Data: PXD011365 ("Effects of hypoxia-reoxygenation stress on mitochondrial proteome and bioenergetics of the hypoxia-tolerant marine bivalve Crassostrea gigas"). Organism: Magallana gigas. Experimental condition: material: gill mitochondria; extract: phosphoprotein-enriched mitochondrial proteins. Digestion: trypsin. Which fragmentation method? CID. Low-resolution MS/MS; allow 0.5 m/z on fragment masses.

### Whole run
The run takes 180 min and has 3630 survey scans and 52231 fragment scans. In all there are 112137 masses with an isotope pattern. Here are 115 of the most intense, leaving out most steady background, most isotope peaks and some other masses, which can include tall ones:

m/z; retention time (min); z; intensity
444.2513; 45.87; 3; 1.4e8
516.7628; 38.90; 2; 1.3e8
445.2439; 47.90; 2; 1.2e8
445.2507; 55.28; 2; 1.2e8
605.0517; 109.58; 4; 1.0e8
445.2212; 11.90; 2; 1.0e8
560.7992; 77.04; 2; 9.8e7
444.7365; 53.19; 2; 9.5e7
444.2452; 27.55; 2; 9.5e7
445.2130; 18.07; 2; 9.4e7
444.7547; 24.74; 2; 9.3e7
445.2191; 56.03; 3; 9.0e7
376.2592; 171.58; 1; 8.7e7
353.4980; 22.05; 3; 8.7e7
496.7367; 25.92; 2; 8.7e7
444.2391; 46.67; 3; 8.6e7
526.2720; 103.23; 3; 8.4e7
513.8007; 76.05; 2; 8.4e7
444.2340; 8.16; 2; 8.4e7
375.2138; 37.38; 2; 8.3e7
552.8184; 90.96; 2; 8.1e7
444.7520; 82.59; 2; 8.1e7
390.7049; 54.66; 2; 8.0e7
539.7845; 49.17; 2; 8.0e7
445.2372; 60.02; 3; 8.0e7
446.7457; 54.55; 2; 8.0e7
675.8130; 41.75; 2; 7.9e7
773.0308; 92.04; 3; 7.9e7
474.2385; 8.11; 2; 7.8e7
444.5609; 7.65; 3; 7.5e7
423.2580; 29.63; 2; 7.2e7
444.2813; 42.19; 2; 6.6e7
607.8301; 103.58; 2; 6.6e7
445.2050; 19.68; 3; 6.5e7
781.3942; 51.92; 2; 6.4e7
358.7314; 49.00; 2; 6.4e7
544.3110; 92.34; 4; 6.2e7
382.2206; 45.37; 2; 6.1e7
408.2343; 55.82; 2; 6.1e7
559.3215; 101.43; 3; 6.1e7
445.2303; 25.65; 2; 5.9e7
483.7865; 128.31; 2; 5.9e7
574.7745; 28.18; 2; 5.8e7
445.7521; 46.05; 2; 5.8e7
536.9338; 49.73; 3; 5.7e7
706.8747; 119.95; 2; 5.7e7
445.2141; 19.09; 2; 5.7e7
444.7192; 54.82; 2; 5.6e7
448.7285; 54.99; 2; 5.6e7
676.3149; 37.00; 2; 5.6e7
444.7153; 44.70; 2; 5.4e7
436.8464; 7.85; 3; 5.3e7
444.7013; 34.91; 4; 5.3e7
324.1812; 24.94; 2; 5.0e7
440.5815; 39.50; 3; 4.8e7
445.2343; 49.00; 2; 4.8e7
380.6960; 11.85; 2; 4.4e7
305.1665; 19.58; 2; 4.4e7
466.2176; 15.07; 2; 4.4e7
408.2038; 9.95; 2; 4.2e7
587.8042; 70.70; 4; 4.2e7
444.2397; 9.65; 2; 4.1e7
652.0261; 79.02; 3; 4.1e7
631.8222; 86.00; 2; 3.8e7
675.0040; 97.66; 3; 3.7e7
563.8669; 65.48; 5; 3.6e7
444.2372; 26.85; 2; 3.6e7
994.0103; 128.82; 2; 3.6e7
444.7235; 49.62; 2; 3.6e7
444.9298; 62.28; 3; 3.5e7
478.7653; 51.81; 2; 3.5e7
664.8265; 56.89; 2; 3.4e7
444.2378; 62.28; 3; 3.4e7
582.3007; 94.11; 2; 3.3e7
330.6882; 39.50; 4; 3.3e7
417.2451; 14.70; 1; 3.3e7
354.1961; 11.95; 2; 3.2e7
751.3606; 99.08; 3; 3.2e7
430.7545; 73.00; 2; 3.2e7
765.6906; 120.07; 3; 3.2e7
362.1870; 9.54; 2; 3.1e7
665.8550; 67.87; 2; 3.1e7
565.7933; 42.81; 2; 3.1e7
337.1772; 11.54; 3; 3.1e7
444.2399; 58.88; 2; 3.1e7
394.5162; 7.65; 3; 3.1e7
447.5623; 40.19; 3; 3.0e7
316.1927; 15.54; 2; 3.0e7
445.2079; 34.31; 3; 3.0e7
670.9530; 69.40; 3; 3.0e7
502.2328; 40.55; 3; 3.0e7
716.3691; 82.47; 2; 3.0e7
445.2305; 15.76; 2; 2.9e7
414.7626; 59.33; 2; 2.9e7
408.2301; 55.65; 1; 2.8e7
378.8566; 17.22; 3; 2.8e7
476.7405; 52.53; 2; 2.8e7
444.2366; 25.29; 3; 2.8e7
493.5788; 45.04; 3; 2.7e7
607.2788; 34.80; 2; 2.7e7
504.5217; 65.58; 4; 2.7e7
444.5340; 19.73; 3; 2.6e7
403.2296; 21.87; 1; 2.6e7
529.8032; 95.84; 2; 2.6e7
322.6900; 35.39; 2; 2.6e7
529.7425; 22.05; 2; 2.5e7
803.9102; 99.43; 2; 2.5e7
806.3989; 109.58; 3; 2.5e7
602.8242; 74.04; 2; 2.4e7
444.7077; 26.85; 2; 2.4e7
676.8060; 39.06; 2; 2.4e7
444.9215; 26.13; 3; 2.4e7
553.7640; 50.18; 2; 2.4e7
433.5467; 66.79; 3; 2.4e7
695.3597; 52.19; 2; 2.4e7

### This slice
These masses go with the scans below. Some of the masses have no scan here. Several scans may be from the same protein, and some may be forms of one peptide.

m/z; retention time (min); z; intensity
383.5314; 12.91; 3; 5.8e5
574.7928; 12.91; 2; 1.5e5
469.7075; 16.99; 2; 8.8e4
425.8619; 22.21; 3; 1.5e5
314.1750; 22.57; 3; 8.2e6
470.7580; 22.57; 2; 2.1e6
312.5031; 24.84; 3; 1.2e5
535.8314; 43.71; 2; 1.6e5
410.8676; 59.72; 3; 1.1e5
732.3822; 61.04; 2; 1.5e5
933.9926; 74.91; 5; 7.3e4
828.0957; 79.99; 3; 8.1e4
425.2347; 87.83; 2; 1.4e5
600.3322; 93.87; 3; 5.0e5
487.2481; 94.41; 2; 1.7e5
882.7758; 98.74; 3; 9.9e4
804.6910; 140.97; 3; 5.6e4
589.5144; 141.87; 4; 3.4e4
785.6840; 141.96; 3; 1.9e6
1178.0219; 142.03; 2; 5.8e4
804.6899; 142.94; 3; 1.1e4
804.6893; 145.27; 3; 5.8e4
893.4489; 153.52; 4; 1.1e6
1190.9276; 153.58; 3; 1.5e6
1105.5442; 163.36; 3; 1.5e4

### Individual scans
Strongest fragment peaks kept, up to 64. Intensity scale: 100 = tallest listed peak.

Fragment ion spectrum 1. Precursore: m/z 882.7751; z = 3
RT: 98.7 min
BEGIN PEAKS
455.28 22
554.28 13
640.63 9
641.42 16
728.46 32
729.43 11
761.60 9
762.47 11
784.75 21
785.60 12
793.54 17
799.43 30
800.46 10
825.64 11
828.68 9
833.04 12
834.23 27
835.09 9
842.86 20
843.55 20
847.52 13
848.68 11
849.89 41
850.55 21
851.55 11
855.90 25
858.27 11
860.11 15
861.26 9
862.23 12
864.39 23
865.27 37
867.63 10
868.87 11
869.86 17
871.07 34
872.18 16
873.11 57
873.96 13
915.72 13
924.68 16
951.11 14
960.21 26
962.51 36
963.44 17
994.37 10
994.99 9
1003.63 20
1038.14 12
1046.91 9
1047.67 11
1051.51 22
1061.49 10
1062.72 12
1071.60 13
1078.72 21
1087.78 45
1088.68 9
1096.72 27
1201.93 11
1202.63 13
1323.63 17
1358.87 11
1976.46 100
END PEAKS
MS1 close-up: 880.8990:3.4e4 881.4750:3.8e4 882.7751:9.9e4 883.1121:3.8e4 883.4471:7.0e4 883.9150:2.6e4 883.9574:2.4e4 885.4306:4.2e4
Sequence: QYNVQSGQTHSLLEVYASSVPNPK (confidence 0.90)
Protein: Heat shock 70 kDa protein 12A (CGI_10024620, K1S3Z3, Magallana gigas)
Labelled peaks:
455.28: y4+
554.28: y5+
641.42: y6+
728.46: y7+
799.43: y8+
962.51: y9+
1061.49: y10+
871.07: y16++
1071.60: y20++
793.54: b14++
842.86: b15++
924.68: b16++
960.21: b17++
1003.63: b18++
1046.91: b19++
1096.72: b20++
1201.93: b22++
1062.72: y20-H2O++
951.11: b17-H2O++
1038.14: b19-H2O++
1087.78: b20-H2O++
729.43: y7+ isotope
800.46: y8+ isotope
963.44: y9+ isotope

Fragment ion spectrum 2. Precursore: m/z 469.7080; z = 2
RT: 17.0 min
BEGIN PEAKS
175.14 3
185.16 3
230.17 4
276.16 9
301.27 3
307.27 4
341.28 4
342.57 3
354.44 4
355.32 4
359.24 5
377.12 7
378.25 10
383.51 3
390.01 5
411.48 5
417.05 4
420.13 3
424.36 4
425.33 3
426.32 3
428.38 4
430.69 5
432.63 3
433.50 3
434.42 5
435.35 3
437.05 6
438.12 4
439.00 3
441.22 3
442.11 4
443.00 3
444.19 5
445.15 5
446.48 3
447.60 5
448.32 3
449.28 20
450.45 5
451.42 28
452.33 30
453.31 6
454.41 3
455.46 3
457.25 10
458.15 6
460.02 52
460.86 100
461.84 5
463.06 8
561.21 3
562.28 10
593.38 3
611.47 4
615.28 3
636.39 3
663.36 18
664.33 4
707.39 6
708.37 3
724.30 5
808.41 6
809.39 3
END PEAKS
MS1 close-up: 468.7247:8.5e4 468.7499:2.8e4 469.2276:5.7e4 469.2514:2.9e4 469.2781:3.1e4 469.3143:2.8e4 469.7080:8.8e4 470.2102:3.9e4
Sequence: C(cam)DTLAAC(cam)K (confidence 0.90)
Protein: FERM domain-containing protein (A0A8W8HWX9, Magallana gigas)
Labelled peaks:
307.27: y2+
378.25: y3+
449.28: y4+
562.28: y5+
663.36: y6+
276.16: b2+
377.12: b3+
561.21: b5+
460.86: precursor-H2O++
450.45: y4+ isotope
664.33: y6+ isotope

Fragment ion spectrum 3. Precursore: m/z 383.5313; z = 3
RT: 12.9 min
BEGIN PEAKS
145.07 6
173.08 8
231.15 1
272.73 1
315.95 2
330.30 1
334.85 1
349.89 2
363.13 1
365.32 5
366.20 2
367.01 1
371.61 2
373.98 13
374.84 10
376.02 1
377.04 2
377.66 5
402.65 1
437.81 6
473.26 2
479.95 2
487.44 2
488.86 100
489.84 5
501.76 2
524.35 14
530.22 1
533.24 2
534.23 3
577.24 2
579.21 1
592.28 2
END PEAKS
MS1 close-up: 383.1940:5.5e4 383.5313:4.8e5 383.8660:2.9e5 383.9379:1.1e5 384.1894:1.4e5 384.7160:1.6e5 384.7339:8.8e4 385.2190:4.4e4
Sequence: TAGDKVSDVEK (confidence 0.99)
Protein: Uncharacterized protein (A0A8W8LS96, Magallana gigas)
Labelled peaks:
488.86: y9++
524.35: y10++
173.08: b2+
501.76: b10++
145.07: a2+
377.66: precursor-H2O+++

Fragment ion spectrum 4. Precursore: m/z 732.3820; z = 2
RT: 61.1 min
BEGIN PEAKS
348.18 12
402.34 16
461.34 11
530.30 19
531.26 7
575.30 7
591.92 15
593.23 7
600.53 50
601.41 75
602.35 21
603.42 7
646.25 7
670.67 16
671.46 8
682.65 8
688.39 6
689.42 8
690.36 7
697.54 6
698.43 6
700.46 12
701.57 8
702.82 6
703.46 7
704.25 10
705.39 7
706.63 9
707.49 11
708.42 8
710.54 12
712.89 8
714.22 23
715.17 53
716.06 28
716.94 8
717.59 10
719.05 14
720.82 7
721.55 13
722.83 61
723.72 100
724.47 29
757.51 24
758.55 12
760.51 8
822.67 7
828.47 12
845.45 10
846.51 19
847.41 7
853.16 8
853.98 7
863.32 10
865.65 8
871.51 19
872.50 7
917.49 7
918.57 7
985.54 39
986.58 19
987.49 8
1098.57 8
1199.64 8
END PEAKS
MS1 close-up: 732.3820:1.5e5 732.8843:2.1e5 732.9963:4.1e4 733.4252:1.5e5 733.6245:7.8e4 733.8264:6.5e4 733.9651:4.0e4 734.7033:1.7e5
Sequence: TYTINNGVAQNLR (confidence 0.99)
Protein: Uncharacterized protein (A0A8W8P778, Magallana gigas)
Labelled peaks:
402.34: y3+
530.30: y4+
601.41: y5+
700.46: y6+
757.51: y7+
871.51: y8+
985.54: y9+
1098.57: y10+
1199.64: y11+
600.53: y11++
593.23: b5+
707.49: b6+
348.18: b3-H2O+
461.34: b4-H2O+
575.30: b5-H2O+
689.42: b6-H2O+
845.45: b8-H2O+
846.51: b8-NH3+
917.49: b9-NH3+
723.72: precursor-H2O++
531.26: y4+ isotope
602.35: y5+ isotope
758.55: y7+ isotope
847.41: b8-NH3+ isotope
872.50: y8+ isotope
986.58: y9+ isotope

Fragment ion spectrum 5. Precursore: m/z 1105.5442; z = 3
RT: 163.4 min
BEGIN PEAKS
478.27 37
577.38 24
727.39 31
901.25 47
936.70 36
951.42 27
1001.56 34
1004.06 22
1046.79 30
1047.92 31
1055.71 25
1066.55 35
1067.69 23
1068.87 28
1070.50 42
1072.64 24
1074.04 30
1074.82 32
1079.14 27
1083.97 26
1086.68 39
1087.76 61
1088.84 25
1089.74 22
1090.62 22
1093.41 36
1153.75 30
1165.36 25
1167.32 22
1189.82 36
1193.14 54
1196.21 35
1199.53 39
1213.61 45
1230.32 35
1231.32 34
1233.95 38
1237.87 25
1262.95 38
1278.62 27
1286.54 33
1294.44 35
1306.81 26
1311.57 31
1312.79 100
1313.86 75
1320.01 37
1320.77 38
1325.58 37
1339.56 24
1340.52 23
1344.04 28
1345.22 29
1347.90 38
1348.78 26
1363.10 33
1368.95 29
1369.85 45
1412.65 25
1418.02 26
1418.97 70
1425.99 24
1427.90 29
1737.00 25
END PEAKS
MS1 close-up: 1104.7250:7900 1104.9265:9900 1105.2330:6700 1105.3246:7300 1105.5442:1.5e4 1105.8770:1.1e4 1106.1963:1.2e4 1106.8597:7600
Sequence: MTPINAVGLELWSMTDEIVFDNFLVTDDK via the M+1 peak (confidence 0.90)
Labelled peaks:
478.27: y4+
577.38: y5+
1066.55: y9+
1213.61: y10+
1294.44: y22++
1344.04: y23++
727.39: b7+
1325.58: b12+
1412.65: b13+
1001.56: b18++
1418.97: b25++
1079.14: y18-H2O++
1230.32: b22-H2O++
951.42: y8+ or y16++
1312.79: b23++ or y11+
1067.69: y9+ isotope

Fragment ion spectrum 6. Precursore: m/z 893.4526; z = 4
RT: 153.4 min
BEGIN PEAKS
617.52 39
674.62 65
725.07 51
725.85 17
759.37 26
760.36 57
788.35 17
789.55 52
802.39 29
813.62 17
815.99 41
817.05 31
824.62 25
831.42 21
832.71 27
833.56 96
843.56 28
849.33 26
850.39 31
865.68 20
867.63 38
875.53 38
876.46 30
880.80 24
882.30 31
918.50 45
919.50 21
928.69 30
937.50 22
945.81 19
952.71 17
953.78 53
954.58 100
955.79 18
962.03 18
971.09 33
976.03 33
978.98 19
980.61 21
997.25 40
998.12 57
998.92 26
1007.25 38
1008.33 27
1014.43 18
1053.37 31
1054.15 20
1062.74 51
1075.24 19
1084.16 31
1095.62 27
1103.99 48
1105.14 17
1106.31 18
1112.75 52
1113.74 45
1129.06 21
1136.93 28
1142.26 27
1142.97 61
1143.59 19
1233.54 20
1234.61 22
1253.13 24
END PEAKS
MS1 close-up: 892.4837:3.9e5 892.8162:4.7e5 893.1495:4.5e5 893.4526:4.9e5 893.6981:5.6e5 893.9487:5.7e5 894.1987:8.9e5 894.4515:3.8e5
Sequence: DVFQAAGVPVKFEEIYLSETNPSMSANLDTAVK (confidence 0.90)
Protein: Isocitrate dehydrogenase [NAD] subunit, mitochondrial (CGI_10026892, K1QVI0, Magallana gigas)
Labelled peaks:
760.36: y7+
831.42: y8+
918.50: y9+
1233.54: y12+
971.09: y18++
928.69: y25+++
788.35: b8+
759.37: b14++
815.99: b15++
1095.62: b11-NH3+
1112.75: b20++ or b11+
919.50: y9+ isotope

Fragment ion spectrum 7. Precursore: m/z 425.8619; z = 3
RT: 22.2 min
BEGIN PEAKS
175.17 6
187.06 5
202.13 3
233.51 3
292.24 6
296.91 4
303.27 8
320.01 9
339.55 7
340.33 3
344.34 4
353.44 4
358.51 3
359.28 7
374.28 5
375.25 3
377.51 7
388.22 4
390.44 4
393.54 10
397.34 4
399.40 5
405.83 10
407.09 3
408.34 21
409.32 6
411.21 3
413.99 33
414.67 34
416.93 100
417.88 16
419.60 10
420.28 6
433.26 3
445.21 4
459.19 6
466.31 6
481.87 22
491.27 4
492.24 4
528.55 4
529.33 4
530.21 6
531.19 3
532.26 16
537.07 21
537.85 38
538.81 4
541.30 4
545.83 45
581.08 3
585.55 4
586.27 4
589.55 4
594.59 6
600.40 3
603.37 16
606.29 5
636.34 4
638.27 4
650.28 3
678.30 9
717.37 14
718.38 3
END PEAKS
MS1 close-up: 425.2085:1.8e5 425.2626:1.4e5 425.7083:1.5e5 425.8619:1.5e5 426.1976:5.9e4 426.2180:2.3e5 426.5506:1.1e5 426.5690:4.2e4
Sequence: SNAHLN(deam)GDYQR (confidence 0.40) or SN(deam)AHLNGDYQR (confidence 0.20)
The doubt is over which residue is modified.
Protein: FERM, RhoGEF and pleckstrin domain-containing protein 2 (A0A8W8IER1, Magallana gigas), if the peptide is right
Labelled peaks for the first candidate:
175.17: y1+
303.27: y2+
466.31: y3+
537.85: y9++
202.13: b2+
405.83: b8++
678.30: b7-NH3+
320.01: y5++ or b6++

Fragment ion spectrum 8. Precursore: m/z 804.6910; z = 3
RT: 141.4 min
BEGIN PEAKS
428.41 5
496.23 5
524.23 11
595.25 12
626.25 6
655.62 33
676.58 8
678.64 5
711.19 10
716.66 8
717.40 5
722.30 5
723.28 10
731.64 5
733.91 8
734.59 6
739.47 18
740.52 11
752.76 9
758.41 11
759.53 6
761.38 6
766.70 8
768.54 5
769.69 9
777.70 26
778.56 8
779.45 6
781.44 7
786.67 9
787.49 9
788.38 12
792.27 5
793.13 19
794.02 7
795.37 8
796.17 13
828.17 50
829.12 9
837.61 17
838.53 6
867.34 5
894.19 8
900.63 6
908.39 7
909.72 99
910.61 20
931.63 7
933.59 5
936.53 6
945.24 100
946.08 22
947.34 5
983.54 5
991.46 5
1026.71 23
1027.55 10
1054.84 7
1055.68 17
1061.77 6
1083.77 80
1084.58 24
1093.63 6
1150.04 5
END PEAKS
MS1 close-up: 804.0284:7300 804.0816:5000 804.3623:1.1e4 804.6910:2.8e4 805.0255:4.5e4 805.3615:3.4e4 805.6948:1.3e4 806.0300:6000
Sequence: DMGGYAYTSDFTH(cam)AVIDNLQH (confidence 0.60) or DMGGYAYTSD(cam)FTHAVIDNLQH (confidence 0.05)
The doubt is over which residue is modified.
Protein: Isocitrate dehydrogenase [NAD] subunit, mitochondrial (CGI_10026892, K1QVI0, Magallana gigas), if the peptide is right
Labelled peaks for the first candidate:
626.25: y5+
739.47: y6+
676.58: y11++
733.91: y12++
777.70: y13++
828.17: y14++
945.24: y16++
1026.71: y17++
1083.77: y19++
524.23: b5+
595.25: b6+
758.41: b7+
655.62: b12++
752.76: b13++
837.61: b15++
894.19: b16++
909.72: y15++ or y8+
740.52: y6+ isotope
759.53: b7+ isotope

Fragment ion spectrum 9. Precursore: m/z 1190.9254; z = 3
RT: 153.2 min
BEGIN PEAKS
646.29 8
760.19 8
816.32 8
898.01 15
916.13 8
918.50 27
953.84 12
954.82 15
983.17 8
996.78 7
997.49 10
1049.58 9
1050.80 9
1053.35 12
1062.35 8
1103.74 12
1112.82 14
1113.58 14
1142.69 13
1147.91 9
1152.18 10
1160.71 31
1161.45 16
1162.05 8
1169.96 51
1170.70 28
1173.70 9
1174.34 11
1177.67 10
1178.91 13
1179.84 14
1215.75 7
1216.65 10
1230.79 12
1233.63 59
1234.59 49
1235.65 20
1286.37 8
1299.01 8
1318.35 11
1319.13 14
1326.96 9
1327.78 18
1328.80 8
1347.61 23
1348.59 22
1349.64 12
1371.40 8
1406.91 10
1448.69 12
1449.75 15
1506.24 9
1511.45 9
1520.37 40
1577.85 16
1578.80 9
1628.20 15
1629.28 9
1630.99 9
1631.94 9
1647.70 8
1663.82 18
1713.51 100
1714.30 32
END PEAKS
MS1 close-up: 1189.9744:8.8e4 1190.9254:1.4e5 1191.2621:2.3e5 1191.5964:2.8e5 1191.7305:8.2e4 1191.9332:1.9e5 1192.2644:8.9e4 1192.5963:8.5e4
Same neutral mass as scan 6, at another charge and at about the same time. Shared peaks include that scan's b15++, y9+ and y12+.
Sequence: DVFQAAGVPVKFEEIYLSETNPSMSANLDTAVK (confidence 0.90)
Protein: Isocitrate dehydrogenase [NAD] subunit, mitochondrial (CGI_10026892, K1QVI0, Magallana gigas)
Labelled peaks:
646.29: y6+
918.50: y9+
1049.58: y10+
1233.63: y12+
1347.61: y13+
1448.69: y14+
1577.85: y15+
1506.24: y28++
1630.99: b15+
816.32: b15++
997.49: b18++
1062.35: b19++
1169.96: b21++
1628.20: b30++
1215.75: y12-H2O+
1216.65: y12-NH3+
1647.70: y16-NH3+
1103.74: b20-H2O++
1160.71: b21-H2O++
1318.35: b24-H2O++
1112.82: b20++ or b11+
1234.59: y12+ isotope
1348.59: y13+ isotope
1578.80: y15+ isotope
1631.94: b15+ isotope

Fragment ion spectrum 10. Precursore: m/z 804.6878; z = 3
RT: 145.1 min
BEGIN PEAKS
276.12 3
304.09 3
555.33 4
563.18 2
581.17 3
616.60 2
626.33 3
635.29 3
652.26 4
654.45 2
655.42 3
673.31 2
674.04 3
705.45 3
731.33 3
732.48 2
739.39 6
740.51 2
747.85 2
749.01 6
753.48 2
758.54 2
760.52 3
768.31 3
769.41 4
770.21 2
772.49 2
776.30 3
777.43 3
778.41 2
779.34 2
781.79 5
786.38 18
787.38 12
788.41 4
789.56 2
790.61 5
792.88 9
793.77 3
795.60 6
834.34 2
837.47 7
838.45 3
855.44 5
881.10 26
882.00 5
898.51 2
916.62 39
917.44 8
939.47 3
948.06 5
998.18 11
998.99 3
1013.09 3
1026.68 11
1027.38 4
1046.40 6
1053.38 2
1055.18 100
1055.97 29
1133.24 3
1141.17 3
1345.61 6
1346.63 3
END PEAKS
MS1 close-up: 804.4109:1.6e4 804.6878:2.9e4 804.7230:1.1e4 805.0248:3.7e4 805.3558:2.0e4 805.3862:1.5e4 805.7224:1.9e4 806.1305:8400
Sequence: (cam)-DMGGYAYTSDFTHAVIDNLQH (confidence 0.55) or DM(cam)GGYAYTSDFTHAVIDNLQH (confidence 0.10) or D(cam)MGGYAYTSDFTHAVIDNLQH (confidence 0.10)
The doubt is over which residue is modified.
Protein: Isocitrate dehydrogenase [NAD] subunit, mitochondrial (CGI_10026892, K1QVI0, Magallana gigas), if the peptide is right
Labelled peaks for the first candidate:
626.33: y5+
739.39: y6+
705.45: y12++
749.01: y13++
881.10: y15++
916.62: y16++
998.18: y17++
1026.68: y18++
1055.18: y19++
304.09: b2+
581.17: b5+
652.26: b6+
837.47: b15++
563.18: b5-H2O+
276.12: a2+
740.51: y6+ isotope

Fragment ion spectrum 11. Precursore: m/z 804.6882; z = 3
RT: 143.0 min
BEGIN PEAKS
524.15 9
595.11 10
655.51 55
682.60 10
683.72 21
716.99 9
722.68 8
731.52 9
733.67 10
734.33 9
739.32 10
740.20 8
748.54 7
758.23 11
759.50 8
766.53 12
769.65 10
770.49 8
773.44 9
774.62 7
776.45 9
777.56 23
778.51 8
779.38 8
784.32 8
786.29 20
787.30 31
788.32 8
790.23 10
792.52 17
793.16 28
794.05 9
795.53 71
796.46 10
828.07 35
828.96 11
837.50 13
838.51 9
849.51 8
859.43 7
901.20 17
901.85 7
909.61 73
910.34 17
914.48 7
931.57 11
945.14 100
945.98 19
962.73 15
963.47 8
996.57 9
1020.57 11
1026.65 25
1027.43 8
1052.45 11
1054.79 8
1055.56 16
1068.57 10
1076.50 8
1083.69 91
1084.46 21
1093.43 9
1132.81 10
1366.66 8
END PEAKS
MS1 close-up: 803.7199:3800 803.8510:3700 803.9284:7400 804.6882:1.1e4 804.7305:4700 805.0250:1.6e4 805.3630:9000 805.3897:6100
Sequence: DMGGYAYTSDFTHAVIDNLQH(cam) (confidence 0.25) or DMGGYAYTSD(cam)FTHAVIDNLQH (confidence 0.20) or DMGGYAYTSDFTH(cam)AVIDNLQH (confidence 0.15) or DMGGYAYTSDFTHAVID(cam)NLQH (confidence 0.10)
The doubt is over which residue is modified.
Protein: Isocitrate dehydrogenase [NAD] subunit, mitochondrial (CGI_10026892, K1QVI0, Magallana gigas), if the peptide is right
Labelled peaks for the first candidate:
777.56: y13++
828.07: y14++
909.61: y15++
945.14: y16++
1026.65: y17++
1083.69: y19++
766.53: y20+++
524.15: b5+
595.11: b6+
758.23: b7+
859.43: b8+
655.51: b12++
759.50: b14++

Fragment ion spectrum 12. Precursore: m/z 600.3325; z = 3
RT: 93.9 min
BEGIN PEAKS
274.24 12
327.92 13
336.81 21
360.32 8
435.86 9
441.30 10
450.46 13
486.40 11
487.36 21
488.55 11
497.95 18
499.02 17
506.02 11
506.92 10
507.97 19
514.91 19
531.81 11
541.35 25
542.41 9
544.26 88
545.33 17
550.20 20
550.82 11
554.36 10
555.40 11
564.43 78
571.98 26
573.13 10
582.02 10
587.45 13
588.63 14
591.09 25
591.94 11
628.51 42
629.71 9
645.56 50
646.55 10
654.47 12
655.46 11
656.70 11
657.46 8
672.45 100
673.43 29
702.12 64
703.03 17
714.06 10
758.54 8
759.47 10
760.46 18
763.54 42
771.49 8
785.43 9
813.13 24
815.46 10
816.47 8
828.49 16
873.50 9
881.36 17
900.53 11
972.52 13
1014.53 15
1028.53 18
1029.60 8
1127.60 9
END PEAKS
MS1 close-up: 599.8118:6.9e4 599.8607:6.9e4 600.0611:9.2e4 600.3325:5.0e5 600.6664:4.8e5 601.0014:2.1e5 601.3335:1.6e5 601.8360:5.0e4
Sequence: KLDAILMDAGVQGNVVR (confidence 0.99)
Protein: UspA domain-containing protein (A0A8W8HXF2, Magallana gigas)
Labelled peaks:
274.24: y2+
487.36: y4+
544.26: y5+
672.45: y6+
336.81: y6++
771.49: y7+
828.49: y8+
450.46: y9++
1014.53: y10+
507.97: y10++
541.35: b5+
654.47: b6+
327.92: b6++
785.43: b7+
900.53: b8+
486.40: b9++
1028.53: b10+
514.91: b10++
1127.60: b11+
564.43: b11++
628.51: b12++
714.06: b14++
763.54: b15++
813.13: b16++
542.41: b5+ isotope
545.33: y5+ isotope
673.43: y6+ isotope
1029.60: b10+ isotope

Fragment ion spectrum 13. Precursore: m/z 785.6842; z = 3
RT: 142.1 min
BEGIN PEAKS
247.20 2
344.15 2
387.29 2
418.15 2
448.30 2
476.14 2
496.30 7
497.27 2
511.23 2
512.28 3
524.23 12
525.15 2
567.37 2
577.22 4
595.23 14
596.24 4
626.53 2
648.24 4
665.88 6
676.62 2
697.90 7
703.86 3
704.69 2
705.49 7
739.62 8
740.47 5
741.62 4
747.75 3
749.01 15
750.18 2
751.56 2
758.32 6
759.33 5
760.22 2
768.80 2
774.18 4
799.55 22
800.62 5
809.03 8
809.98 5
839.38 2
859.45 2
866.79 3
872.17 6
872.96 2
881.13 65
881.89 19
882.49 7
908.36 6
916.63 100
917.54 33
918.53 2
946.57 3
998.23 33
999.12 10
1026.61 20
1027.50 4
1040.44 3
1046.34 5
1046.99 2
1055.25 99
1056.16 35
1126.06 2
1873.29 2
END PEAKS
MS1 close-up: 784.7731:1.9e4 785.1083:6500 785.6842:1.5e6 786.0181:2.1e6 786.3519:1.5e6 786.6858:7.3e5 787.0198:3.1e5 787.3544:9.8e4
Sequence: DMGGYAYTSDFTHAVIDNLQH (confidence 0.99)
Protein: Isocitrate dehydrogenase [NAD] subunit, mitochondrial (CGI_10026892, K1QVI0, Magallana gigas)
Labelled peaks:
511.23: y4+
626.53: y5+
648.24: y11++
705.49: y12++
749.01: y13++
799.55: y14++
881.13: y15++
916.63: y16++
998.23: y17++
665.88: y17+++
1026.61: y18++
1055.25: y19++
703.86: y19+++
247.20: b2+
524.23: b5+
595.23: b6+
758.32: b7+
859.45: b8+
946.57: b9+
809.03: b15++
872.17: y15-H2O++
577.22: b6-H2O+
496.30: a5+
525.15: b5+ isotope
596.24: b6+ isotope

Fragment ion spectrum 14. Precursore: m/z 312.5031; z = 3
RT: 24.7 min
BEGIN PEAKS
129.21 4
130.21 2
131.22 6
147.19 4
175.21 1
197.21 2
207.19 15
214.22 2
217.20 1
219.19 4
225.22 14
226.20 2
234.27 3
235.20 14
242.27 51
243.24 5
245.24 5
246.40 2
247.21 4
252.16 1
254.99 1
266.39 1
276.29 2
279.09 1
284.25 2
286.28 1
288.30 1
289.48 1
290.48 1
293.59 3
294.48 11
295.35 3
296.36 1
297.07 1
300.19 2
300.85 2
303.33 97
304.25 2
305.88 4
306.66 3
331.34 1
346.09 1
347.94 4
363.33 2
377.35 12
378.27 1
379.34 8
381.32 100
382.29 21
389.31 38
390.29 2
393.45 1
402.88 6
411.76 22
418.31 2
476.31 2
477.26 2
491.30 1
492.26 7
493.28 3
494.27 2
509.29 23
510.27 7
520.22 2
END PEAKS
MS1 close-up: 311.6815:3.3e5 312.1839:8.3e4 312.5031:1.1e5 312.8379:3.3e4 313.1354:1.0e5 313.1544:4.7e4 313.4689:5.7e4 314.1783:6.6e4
Sequence: IKFEDQR (confidence 0.65)
Protein: Huntingtin-interacting protein 1 (CGI_10024892, K1QW15, Magallana gigas), if the peptide is right
Labelled peaks:
303.33: y2+
411.76: y6++
242.27: b2+
389.31: b3+
381.32: b6++
225.22: b2-NH3+
390.29: b3+ isotope

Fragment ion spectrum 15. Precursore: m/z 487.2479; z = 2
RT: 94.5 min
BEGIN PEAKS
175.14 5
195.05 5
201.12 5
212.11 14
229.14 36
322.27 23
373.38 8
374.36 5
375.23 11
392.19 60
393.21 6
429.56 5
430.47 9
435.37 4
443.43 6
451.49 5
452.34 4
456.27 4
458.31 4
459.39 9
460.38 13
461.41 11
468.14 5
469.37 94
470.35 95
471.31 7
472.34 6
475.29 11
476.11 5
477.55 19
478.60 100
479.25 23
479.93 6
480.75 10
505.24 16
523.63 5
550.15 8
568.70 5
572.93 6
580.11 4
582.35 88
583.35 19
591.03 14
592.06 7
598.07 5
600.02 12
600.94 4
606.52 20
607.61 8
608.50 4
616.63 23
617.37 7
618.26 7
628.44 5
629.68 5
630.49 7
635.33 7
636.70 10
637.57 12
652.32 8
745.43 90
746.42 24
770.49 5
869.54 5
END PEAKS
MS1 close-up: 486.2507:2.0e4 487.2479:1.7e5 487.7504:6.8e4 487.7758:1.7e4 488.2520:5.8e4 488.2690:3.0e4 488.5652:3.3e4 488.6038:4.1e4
Sequence: NNYLFFR (confidence 0.99)
Protein: Prostaglandin E2 receptor EP4 subtype (CGI_10006695, K1PMV1, Magallana gigas)
Labelled peaks:
175.14: y1+
322.27: y2+
469.37: y3+
582.35: y4+
745.43: y5+
373.38: y5++
430.47: y6++
229.14: b2+
392.19: b3+
505.24: b4+
652.32: b5+
212.11: b2-NH3+
375.23: b3-NH3+
635.33: b5-NH3+
201.12: a2+
478.60: precursor-H2O++
393.21: b3+ isotope
583.35: y4+ isotope
746.42: y5+ isotope

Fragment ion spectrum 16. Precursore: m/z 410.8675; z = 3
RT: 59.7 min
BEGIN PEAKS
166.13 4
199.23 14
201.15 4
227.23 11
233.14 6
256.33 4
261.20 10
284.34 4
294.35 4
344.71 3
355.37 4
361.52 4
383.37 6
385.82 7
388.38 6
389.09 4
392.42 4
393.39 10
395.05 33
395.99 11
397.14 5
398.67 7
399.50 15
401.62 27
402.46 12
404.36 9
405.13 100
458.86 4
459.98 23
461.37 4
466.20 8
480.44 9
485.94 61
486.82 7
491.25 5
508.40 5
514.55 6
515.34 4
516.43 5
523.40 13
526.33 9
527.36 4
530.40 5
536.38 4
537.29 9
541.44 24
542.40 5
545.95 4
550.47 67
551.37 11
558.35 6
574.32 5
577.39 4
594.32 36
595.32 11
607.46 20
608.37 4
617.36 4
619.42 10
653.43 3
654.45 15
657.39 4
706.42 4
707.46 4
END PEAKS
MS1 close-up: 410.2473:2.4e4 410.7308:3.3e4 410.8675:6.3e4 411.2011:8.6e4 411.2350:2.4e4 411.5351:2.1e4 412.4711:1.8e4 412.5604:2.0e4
Sequence: MEAEIMEIHK (confidence 0.99)
Protein: FERM domain-containing protein (A0A8W8HWX9, Magallana gigas)
Labelled peaks:
199.23: y3++
526.33: y4+
657.39: y5+
385.82: y6++
485.94: y8++
550.47: y9++
261.20: b2+
574.32: b5+
541.44: y9-H2O++
233.14: a2+
405.13: precursor-H2O+++
527.36: y4+ isotope

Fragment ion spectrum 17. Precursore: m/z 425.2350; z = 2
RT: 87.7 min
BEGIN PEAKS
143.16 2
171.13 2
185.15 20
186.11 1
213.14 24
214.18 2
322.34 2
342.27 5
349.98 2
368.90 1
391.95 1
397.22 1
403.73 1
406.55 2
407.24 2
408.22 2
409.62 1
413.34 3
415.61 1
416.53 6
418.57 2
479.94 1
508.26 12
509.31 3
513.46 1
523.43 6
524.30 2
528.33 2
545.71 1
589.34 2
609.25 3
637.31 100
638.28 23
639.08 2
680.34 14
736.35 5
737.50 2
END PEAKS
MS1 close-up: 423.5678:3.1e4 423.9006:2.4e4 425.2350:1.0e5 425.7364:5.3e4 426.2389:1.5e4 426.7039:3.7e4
Sequence: LVNNSFR (confidence 0.45) or IVNNSFR (confidence 0.45)
Leucine and isoleucine cannot be told apart here.
Protein: 5-hydroxytryptamine receptor 2B (CGI_10026310, K1PR53, Magallana gigas)
Labelled peaks for the first candidate:
523.43: y4+
637.31: y5+
736.35: y6+
213.14: b2+
185.15: a2+
413.34: a4+
524.30: y4+ isotope
638.28: y5+ isotope
737.50: y6+ isotope

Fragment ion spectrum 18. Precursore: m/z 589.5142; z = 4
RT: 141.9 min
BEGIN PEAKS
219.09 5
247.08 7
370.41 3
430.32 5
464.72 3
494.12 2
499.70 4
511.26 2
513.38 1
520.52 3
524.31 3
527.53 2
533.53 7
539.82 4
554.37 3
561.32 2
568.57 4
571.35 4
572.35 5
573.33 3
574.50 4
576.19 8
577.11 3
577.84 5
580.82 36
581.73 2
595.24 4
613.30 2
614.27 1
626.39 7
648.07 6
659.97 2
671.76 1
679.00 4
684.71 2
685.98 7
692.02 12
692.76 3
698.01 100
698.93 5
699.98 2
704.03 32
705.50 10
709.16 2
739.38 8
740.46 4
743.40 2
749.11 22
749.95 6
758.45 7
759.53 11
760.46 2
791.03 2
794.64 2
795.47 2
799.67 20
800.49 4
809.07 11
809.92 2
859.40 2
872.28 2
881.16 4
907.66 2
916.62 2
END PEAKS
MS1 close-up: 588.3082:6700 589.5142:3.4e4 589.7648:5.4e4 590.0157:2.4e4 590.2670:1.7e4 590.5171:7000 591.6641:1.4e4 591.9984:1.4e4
The same neutral mass as scan 13, in a different charge state and at about the same time. Shared peaks include scan 13's b15++, y5+, y11++, y12++, y13++, y14++, y15++ and y19+++.
Sequence: DMGGYAYTSDFTHAVIDNLQH (confidence 0.99)
Protein: Isocitrate dehydrogenase [NAD] subunit, mitochondrial (CGI_10026892, K1QVI0, Magallana gigas)
Labelled peaks:
626.39: y5+
739.38: y6+
574.50: y10++
648.07: y11++
705.50: y12++
749.11: y13++
799.67: y14++
881.16: y15++
704.03: y19+++
247.08: b2+
524.31: b5+
595.24: b6+
758.45: b7+
759.53: b14++
809.07: b15++
698.01: y19-H2O+++
219.09: a2+
740.46: y6+ isotope

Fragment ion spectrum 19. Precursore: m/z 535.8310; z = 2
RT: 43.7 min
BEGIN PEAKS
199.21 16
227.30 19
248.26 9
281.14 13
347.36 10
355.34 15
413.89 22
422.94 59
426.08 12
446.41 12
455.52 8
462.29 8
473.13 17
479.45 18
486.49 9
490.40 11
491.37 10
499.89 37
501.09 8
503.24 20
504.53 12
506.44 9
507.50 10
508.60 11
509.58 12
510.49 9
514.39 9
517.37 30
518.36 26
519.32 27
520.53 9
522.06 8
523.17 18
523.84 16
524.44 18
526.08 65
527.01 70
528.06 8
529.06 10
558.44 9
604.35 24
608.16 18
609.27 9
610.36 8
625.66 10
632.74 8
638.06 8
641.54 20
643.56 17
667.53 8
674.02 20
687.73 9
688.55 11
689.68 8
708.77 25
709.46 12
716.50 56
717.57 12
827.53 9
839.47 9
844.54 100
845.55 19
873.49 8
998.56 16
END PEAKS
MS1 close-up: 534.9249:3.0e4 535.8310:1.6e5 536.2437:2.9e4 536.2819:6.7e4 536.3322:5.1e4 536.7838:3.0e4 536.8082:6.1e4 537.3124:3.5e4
Sequence: ILQGNVVVTK (confidence 0.99)
Protein: molybdopterin molybdotransferase (CGI_10017868, K1QYH1, Magallana gigas)
Labelled peaks:
248.26: y2+
347.36: y3+
446.41: y4+
716.50: y7+
844.54: y8+
422.94: y8++
479.45: y9++
227.30: b2+
355.34: b3+
526.08: b5+
827.53: y8-NH3+
199.21: a2+
527.01: precursor-H2O++
717.57: y7+ isotope
845.55: y8+ isotope

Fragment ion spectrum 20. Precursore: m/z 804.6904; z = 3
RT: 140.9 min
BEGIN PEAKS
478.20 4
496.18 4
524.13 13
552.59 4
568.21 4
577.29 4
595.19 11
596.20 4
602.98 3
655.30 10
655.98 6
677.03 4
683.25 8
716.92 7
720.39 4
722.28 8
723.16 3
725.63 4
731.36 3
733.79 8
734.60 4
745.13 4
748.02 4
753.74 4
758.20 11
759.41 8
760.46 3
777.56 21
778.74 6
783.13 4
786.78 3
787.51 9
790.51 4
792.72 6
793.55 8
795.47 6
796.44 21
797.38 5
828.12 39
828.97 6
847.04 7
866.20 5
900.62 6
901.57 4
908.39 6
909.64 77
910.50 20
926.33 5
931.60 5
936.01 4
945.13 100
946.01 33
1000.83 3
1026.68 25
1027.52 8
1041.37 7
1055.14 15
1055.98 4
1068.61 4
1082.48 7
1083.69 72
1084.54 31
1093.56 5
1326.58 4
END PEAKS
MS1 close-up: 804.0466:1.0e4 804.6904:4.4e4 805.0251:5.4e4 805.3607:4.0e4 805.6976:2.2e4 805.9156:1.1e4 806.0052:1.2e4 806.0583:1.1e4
Compared with scan 13, this peptide measures about 57.02 Da heavier. Shared peaks include scan 13's b5+, b6+ and b7+. Shifted by that mass, divided by the ion's charge: that scan's y4+ to 568.21, y5+ to 683.25, y12++ to 733.79, y13++ to 777.56, y14++ to 828.12.
Sequence: DMGGYAYTSDFTHAVIDNLQH(cam) (confidence 0.65) or DMGGYAYTSDFTHAVID(cam)NLQH (confidence 0.05)
The doubt is over which residue is modified.
Protein: Isocitrate dehydrogenase [NAD] subunit, mitochondrial (CGI_10026892, K1QVI0, Magallana gigas), if the peptide is right
Labelled peaks for the first candidate:
568.21: y4+
683.25: y5+
796.44: y6+
733.79: y12++
777.56: y13++
828.12: y14++
909.64: y15++
945.13: y16++
1026.68: y17++
1055.14: y18++
1083.69: y19++
524.13: b5+
595.19: b6+
758.20: b7+
655.30: b12++
496.18: a5+
596.20: b6+ isotope
797.38: y6+ isotope

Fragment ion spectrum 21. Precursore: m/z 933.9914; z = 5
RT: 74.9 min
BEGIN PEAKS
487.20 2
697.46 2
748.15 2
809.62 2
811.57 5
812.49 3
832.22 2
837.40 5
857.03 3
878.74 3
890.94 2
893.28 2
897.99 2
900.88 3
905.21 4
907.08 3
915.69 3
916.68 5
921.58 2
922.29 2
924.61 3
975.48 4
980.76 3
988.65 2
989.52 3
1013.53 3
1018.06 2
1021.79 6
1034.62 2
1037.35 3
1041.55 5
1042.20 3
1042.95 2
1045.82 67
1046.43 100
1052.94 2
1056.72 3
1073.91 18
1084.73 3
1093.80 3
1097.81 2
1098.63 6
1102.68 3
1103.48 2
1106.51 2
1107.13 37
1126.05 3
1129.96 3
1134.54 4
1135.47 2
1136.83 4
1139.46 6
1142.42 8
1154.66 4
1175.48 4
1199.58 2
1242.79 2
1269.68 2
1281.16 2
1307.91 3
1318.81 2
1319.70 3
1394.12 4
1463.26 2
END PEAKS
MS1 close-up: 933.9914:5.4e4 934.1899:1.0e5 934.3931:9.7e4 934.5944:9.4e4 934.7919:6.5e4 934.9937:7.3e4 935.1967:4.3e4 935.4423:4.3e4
Sequence: unidentified

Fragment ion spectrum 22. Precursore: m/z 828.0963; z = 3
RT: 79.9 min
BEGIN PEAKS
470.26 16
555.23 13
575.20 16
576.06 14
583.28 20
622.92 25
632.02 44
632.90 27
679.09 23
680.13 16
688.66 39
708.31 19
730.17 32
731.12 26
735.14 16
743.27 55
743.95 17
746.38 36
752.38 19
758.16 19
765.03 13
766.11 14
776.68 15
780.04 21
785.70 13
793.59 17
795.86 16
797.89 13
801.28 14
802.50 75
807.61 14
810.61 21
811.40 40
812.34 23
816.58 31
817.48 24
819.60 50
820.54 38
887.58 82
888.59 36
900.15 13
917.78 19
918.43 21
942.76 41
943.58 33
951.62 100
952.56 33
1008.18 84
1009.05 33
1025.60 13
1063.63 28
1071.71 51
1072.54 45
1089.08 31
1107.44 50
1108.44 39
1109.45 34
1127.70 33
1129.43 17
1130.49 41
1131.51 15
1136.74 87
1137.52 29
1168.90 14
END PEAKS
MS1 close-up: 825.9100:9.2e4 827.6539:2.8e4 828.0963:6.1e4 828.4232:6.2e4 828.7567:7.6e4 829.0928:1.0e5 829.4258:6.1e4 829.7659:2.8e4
Sequence: not identified

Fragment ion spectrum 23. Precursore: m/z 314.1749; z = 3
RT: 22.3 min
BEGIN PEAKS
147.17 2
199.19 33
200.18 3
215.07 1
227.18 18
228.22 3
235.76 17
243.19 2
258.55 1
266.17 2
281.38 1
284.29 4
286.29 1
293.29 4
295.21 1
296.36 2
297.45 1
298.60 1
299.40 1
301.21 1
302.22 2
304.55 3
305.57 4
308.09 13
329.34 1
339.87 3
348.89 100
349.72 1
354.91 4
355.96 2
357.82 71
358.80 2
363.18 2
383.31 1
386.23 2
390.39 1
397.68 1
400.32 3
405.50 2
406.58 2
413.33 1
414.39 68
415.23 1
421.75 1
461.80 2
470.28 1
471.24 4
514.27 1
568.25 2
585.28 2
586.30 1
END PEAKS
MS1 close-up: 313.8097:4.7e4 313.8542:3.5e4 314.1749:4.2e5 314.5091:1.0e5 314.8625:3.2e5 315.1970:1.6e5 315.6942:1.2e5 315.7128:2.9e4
Sequence: LIEDSVHK (confidence 0.99)
Protein: a variant or close relative of Isocitrate dehydrogenase [NAD] subunit, mitochondrial (CGI_10026892, K1QVI0, Magallana gigas)
Labelled peaks:
235.76: y4++
585.28: y5+
293.29: y5++
357.82: y6++
414.39: y7++
227.18: b2+
471.24: b4+
266.17: y2-H2O+
348.89: y6-H2O++
199.19: a2+
308.09: precursor-H2O+++

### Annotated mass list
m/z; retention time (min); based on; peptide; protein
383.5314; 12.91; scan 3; TAGDKVSDVEK; Uncharacterized protein (A0A8W8LS96)
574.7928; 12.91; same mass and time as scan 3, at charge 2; TAGDKVSDVEK; Uncharacterized protein (A0A8W8LS96)
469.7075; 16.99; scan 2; C(cam)DTLAAC(cam)K; FERM domain-containing protein (A0A8W8HWX9)
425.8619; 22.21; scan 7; SNAHLN(deam)GDYQR (only a guess); FERM, RhoGEF and pleckstrin domain-containing protein 2 (A0A8W8IER1), if the peptide is right
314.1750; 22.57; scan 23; LIEDSVHK; a variant or close relative of Isocitrate dehydrogenase [NAD] subunit, mitochondrial (K1QVI0)
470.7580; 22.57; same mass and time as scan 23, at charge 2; LIEDSVHK; a variant or close relative of Isocitrate dehydrogenase [NAD] subunit, mitochondrial (K1QVI0)
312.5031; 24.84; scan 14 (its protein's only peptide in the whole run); IKFEDQR (uncertain); Huntingtin-interacting protein 1 (K1QW15), if the peptide is right (rests on one peptide)
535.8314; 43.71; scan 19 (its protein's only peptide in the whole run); ILQGNVVVTK; molybdopterin molybdotransferase (K1QYH1) (rests on one peptide)
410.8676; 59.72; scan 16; MEAEIMEIHK; FERM domain-containing protein (A0A8W8HWX9)
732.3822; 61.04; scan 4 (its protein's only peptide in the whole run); TYTINNGVAQNLR; Uncharacterized protein (A0A8W8P778) (rests on one peptide)
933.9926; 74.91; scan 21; unknown; -
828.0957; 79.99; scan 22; unknown; -
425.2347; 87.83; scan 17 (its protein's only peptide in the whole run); LVNNSFR (I or L uncertain); 5-hydroxytryptamine receptor 2B (K1PR53) (rests on one peptide)
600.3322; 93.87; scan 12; KLDAILMDAGVQGNVVR; UspA domain-containing protein (A0A8W8HXF2)
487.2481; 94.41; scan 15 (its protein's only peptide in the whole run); NNYLFFR; Prostaglandin E2 receptor EP4 subtype (K1PMV1) (rests on one peptide)
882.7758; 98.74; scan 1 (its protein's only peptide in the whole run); QYNVQSGQTHSLLEVYASSVPNPK; Heat shock 70 kDa protein 12A (K1S3Z3) (rests on one peptide)
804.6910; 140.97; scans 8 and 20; DMGGYAYTSDFTHAVIDNLQH(cam) (uncertain); Isocitrate dehydrogenase [NAD] subunit, mitochondrial (K1QVI0), if the peptide is right
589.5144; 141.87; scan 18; DMGGYAYTSDFTHAVIDNLQH; Isocitrate dehydrogenase [NAD] subunit, mitochondrial (K1QVI0)
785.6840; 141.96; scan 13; DMGGYAYTSDFTHAVIDNLQH; Isocitrate dehydrogenase [NAD] subunit, mitochondrial (K1QVI0)
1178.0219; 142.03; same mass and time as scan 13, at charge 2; DMGGYAYTSDFTHAVIDNLQH; Isocitrate dehydrogenase [NAD] subunit, mitochondrial (K1QVI0)
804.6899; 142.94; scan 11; DMGGYAYTSDFTHAVIDNLQH(cam) (only a guess); Isocitrate dehydrogenase [NAD] subunit, mitochondrial (K1QVI0), if the peptide is right
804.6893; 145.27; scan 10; (cam)-DMGGYAYTSDFTHAVIDNLQH (uncertain); Isocitrate dehydrogenase [NAD] subunit, mitochondrial (K1QVI0), if the peptide is right
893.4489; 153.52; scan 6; DVFQAAGVPVKFEEIYLSETNPSMSANLDTAVK; Isocitrate dehydrogenase [NAD] subunit, mitochondrial (K1QVI0)
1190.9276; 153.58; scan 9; DVFQAAGVPVKFEEIYLSETNPSMSANLDTAVK; Isocitrate dehydrogenase [NAD] subunit, mitochondrial (K1QVI0)
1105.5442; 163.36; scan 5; MTPINAVGLELWSMTDEIVFDNFLVTDDK via the M+1 peak; -

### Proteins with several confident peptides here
- Scans 2 and 16: 2 peptides of FERM domain-containing protein (A0A8W8HWX9, Magallana gigas). These scans cover residues 169-178 and 292-299 of its 656 residues.
- Scans 6, 9, 13, 18 and 23: 3 peptides of Isocitrate dehydrogenase [NAD] subunit, mitochondrial (CGI_10026892, K1QVI0, Magallana gigas) or of its close relatives. Scans 8, 10, 11 and 20 may belong here too.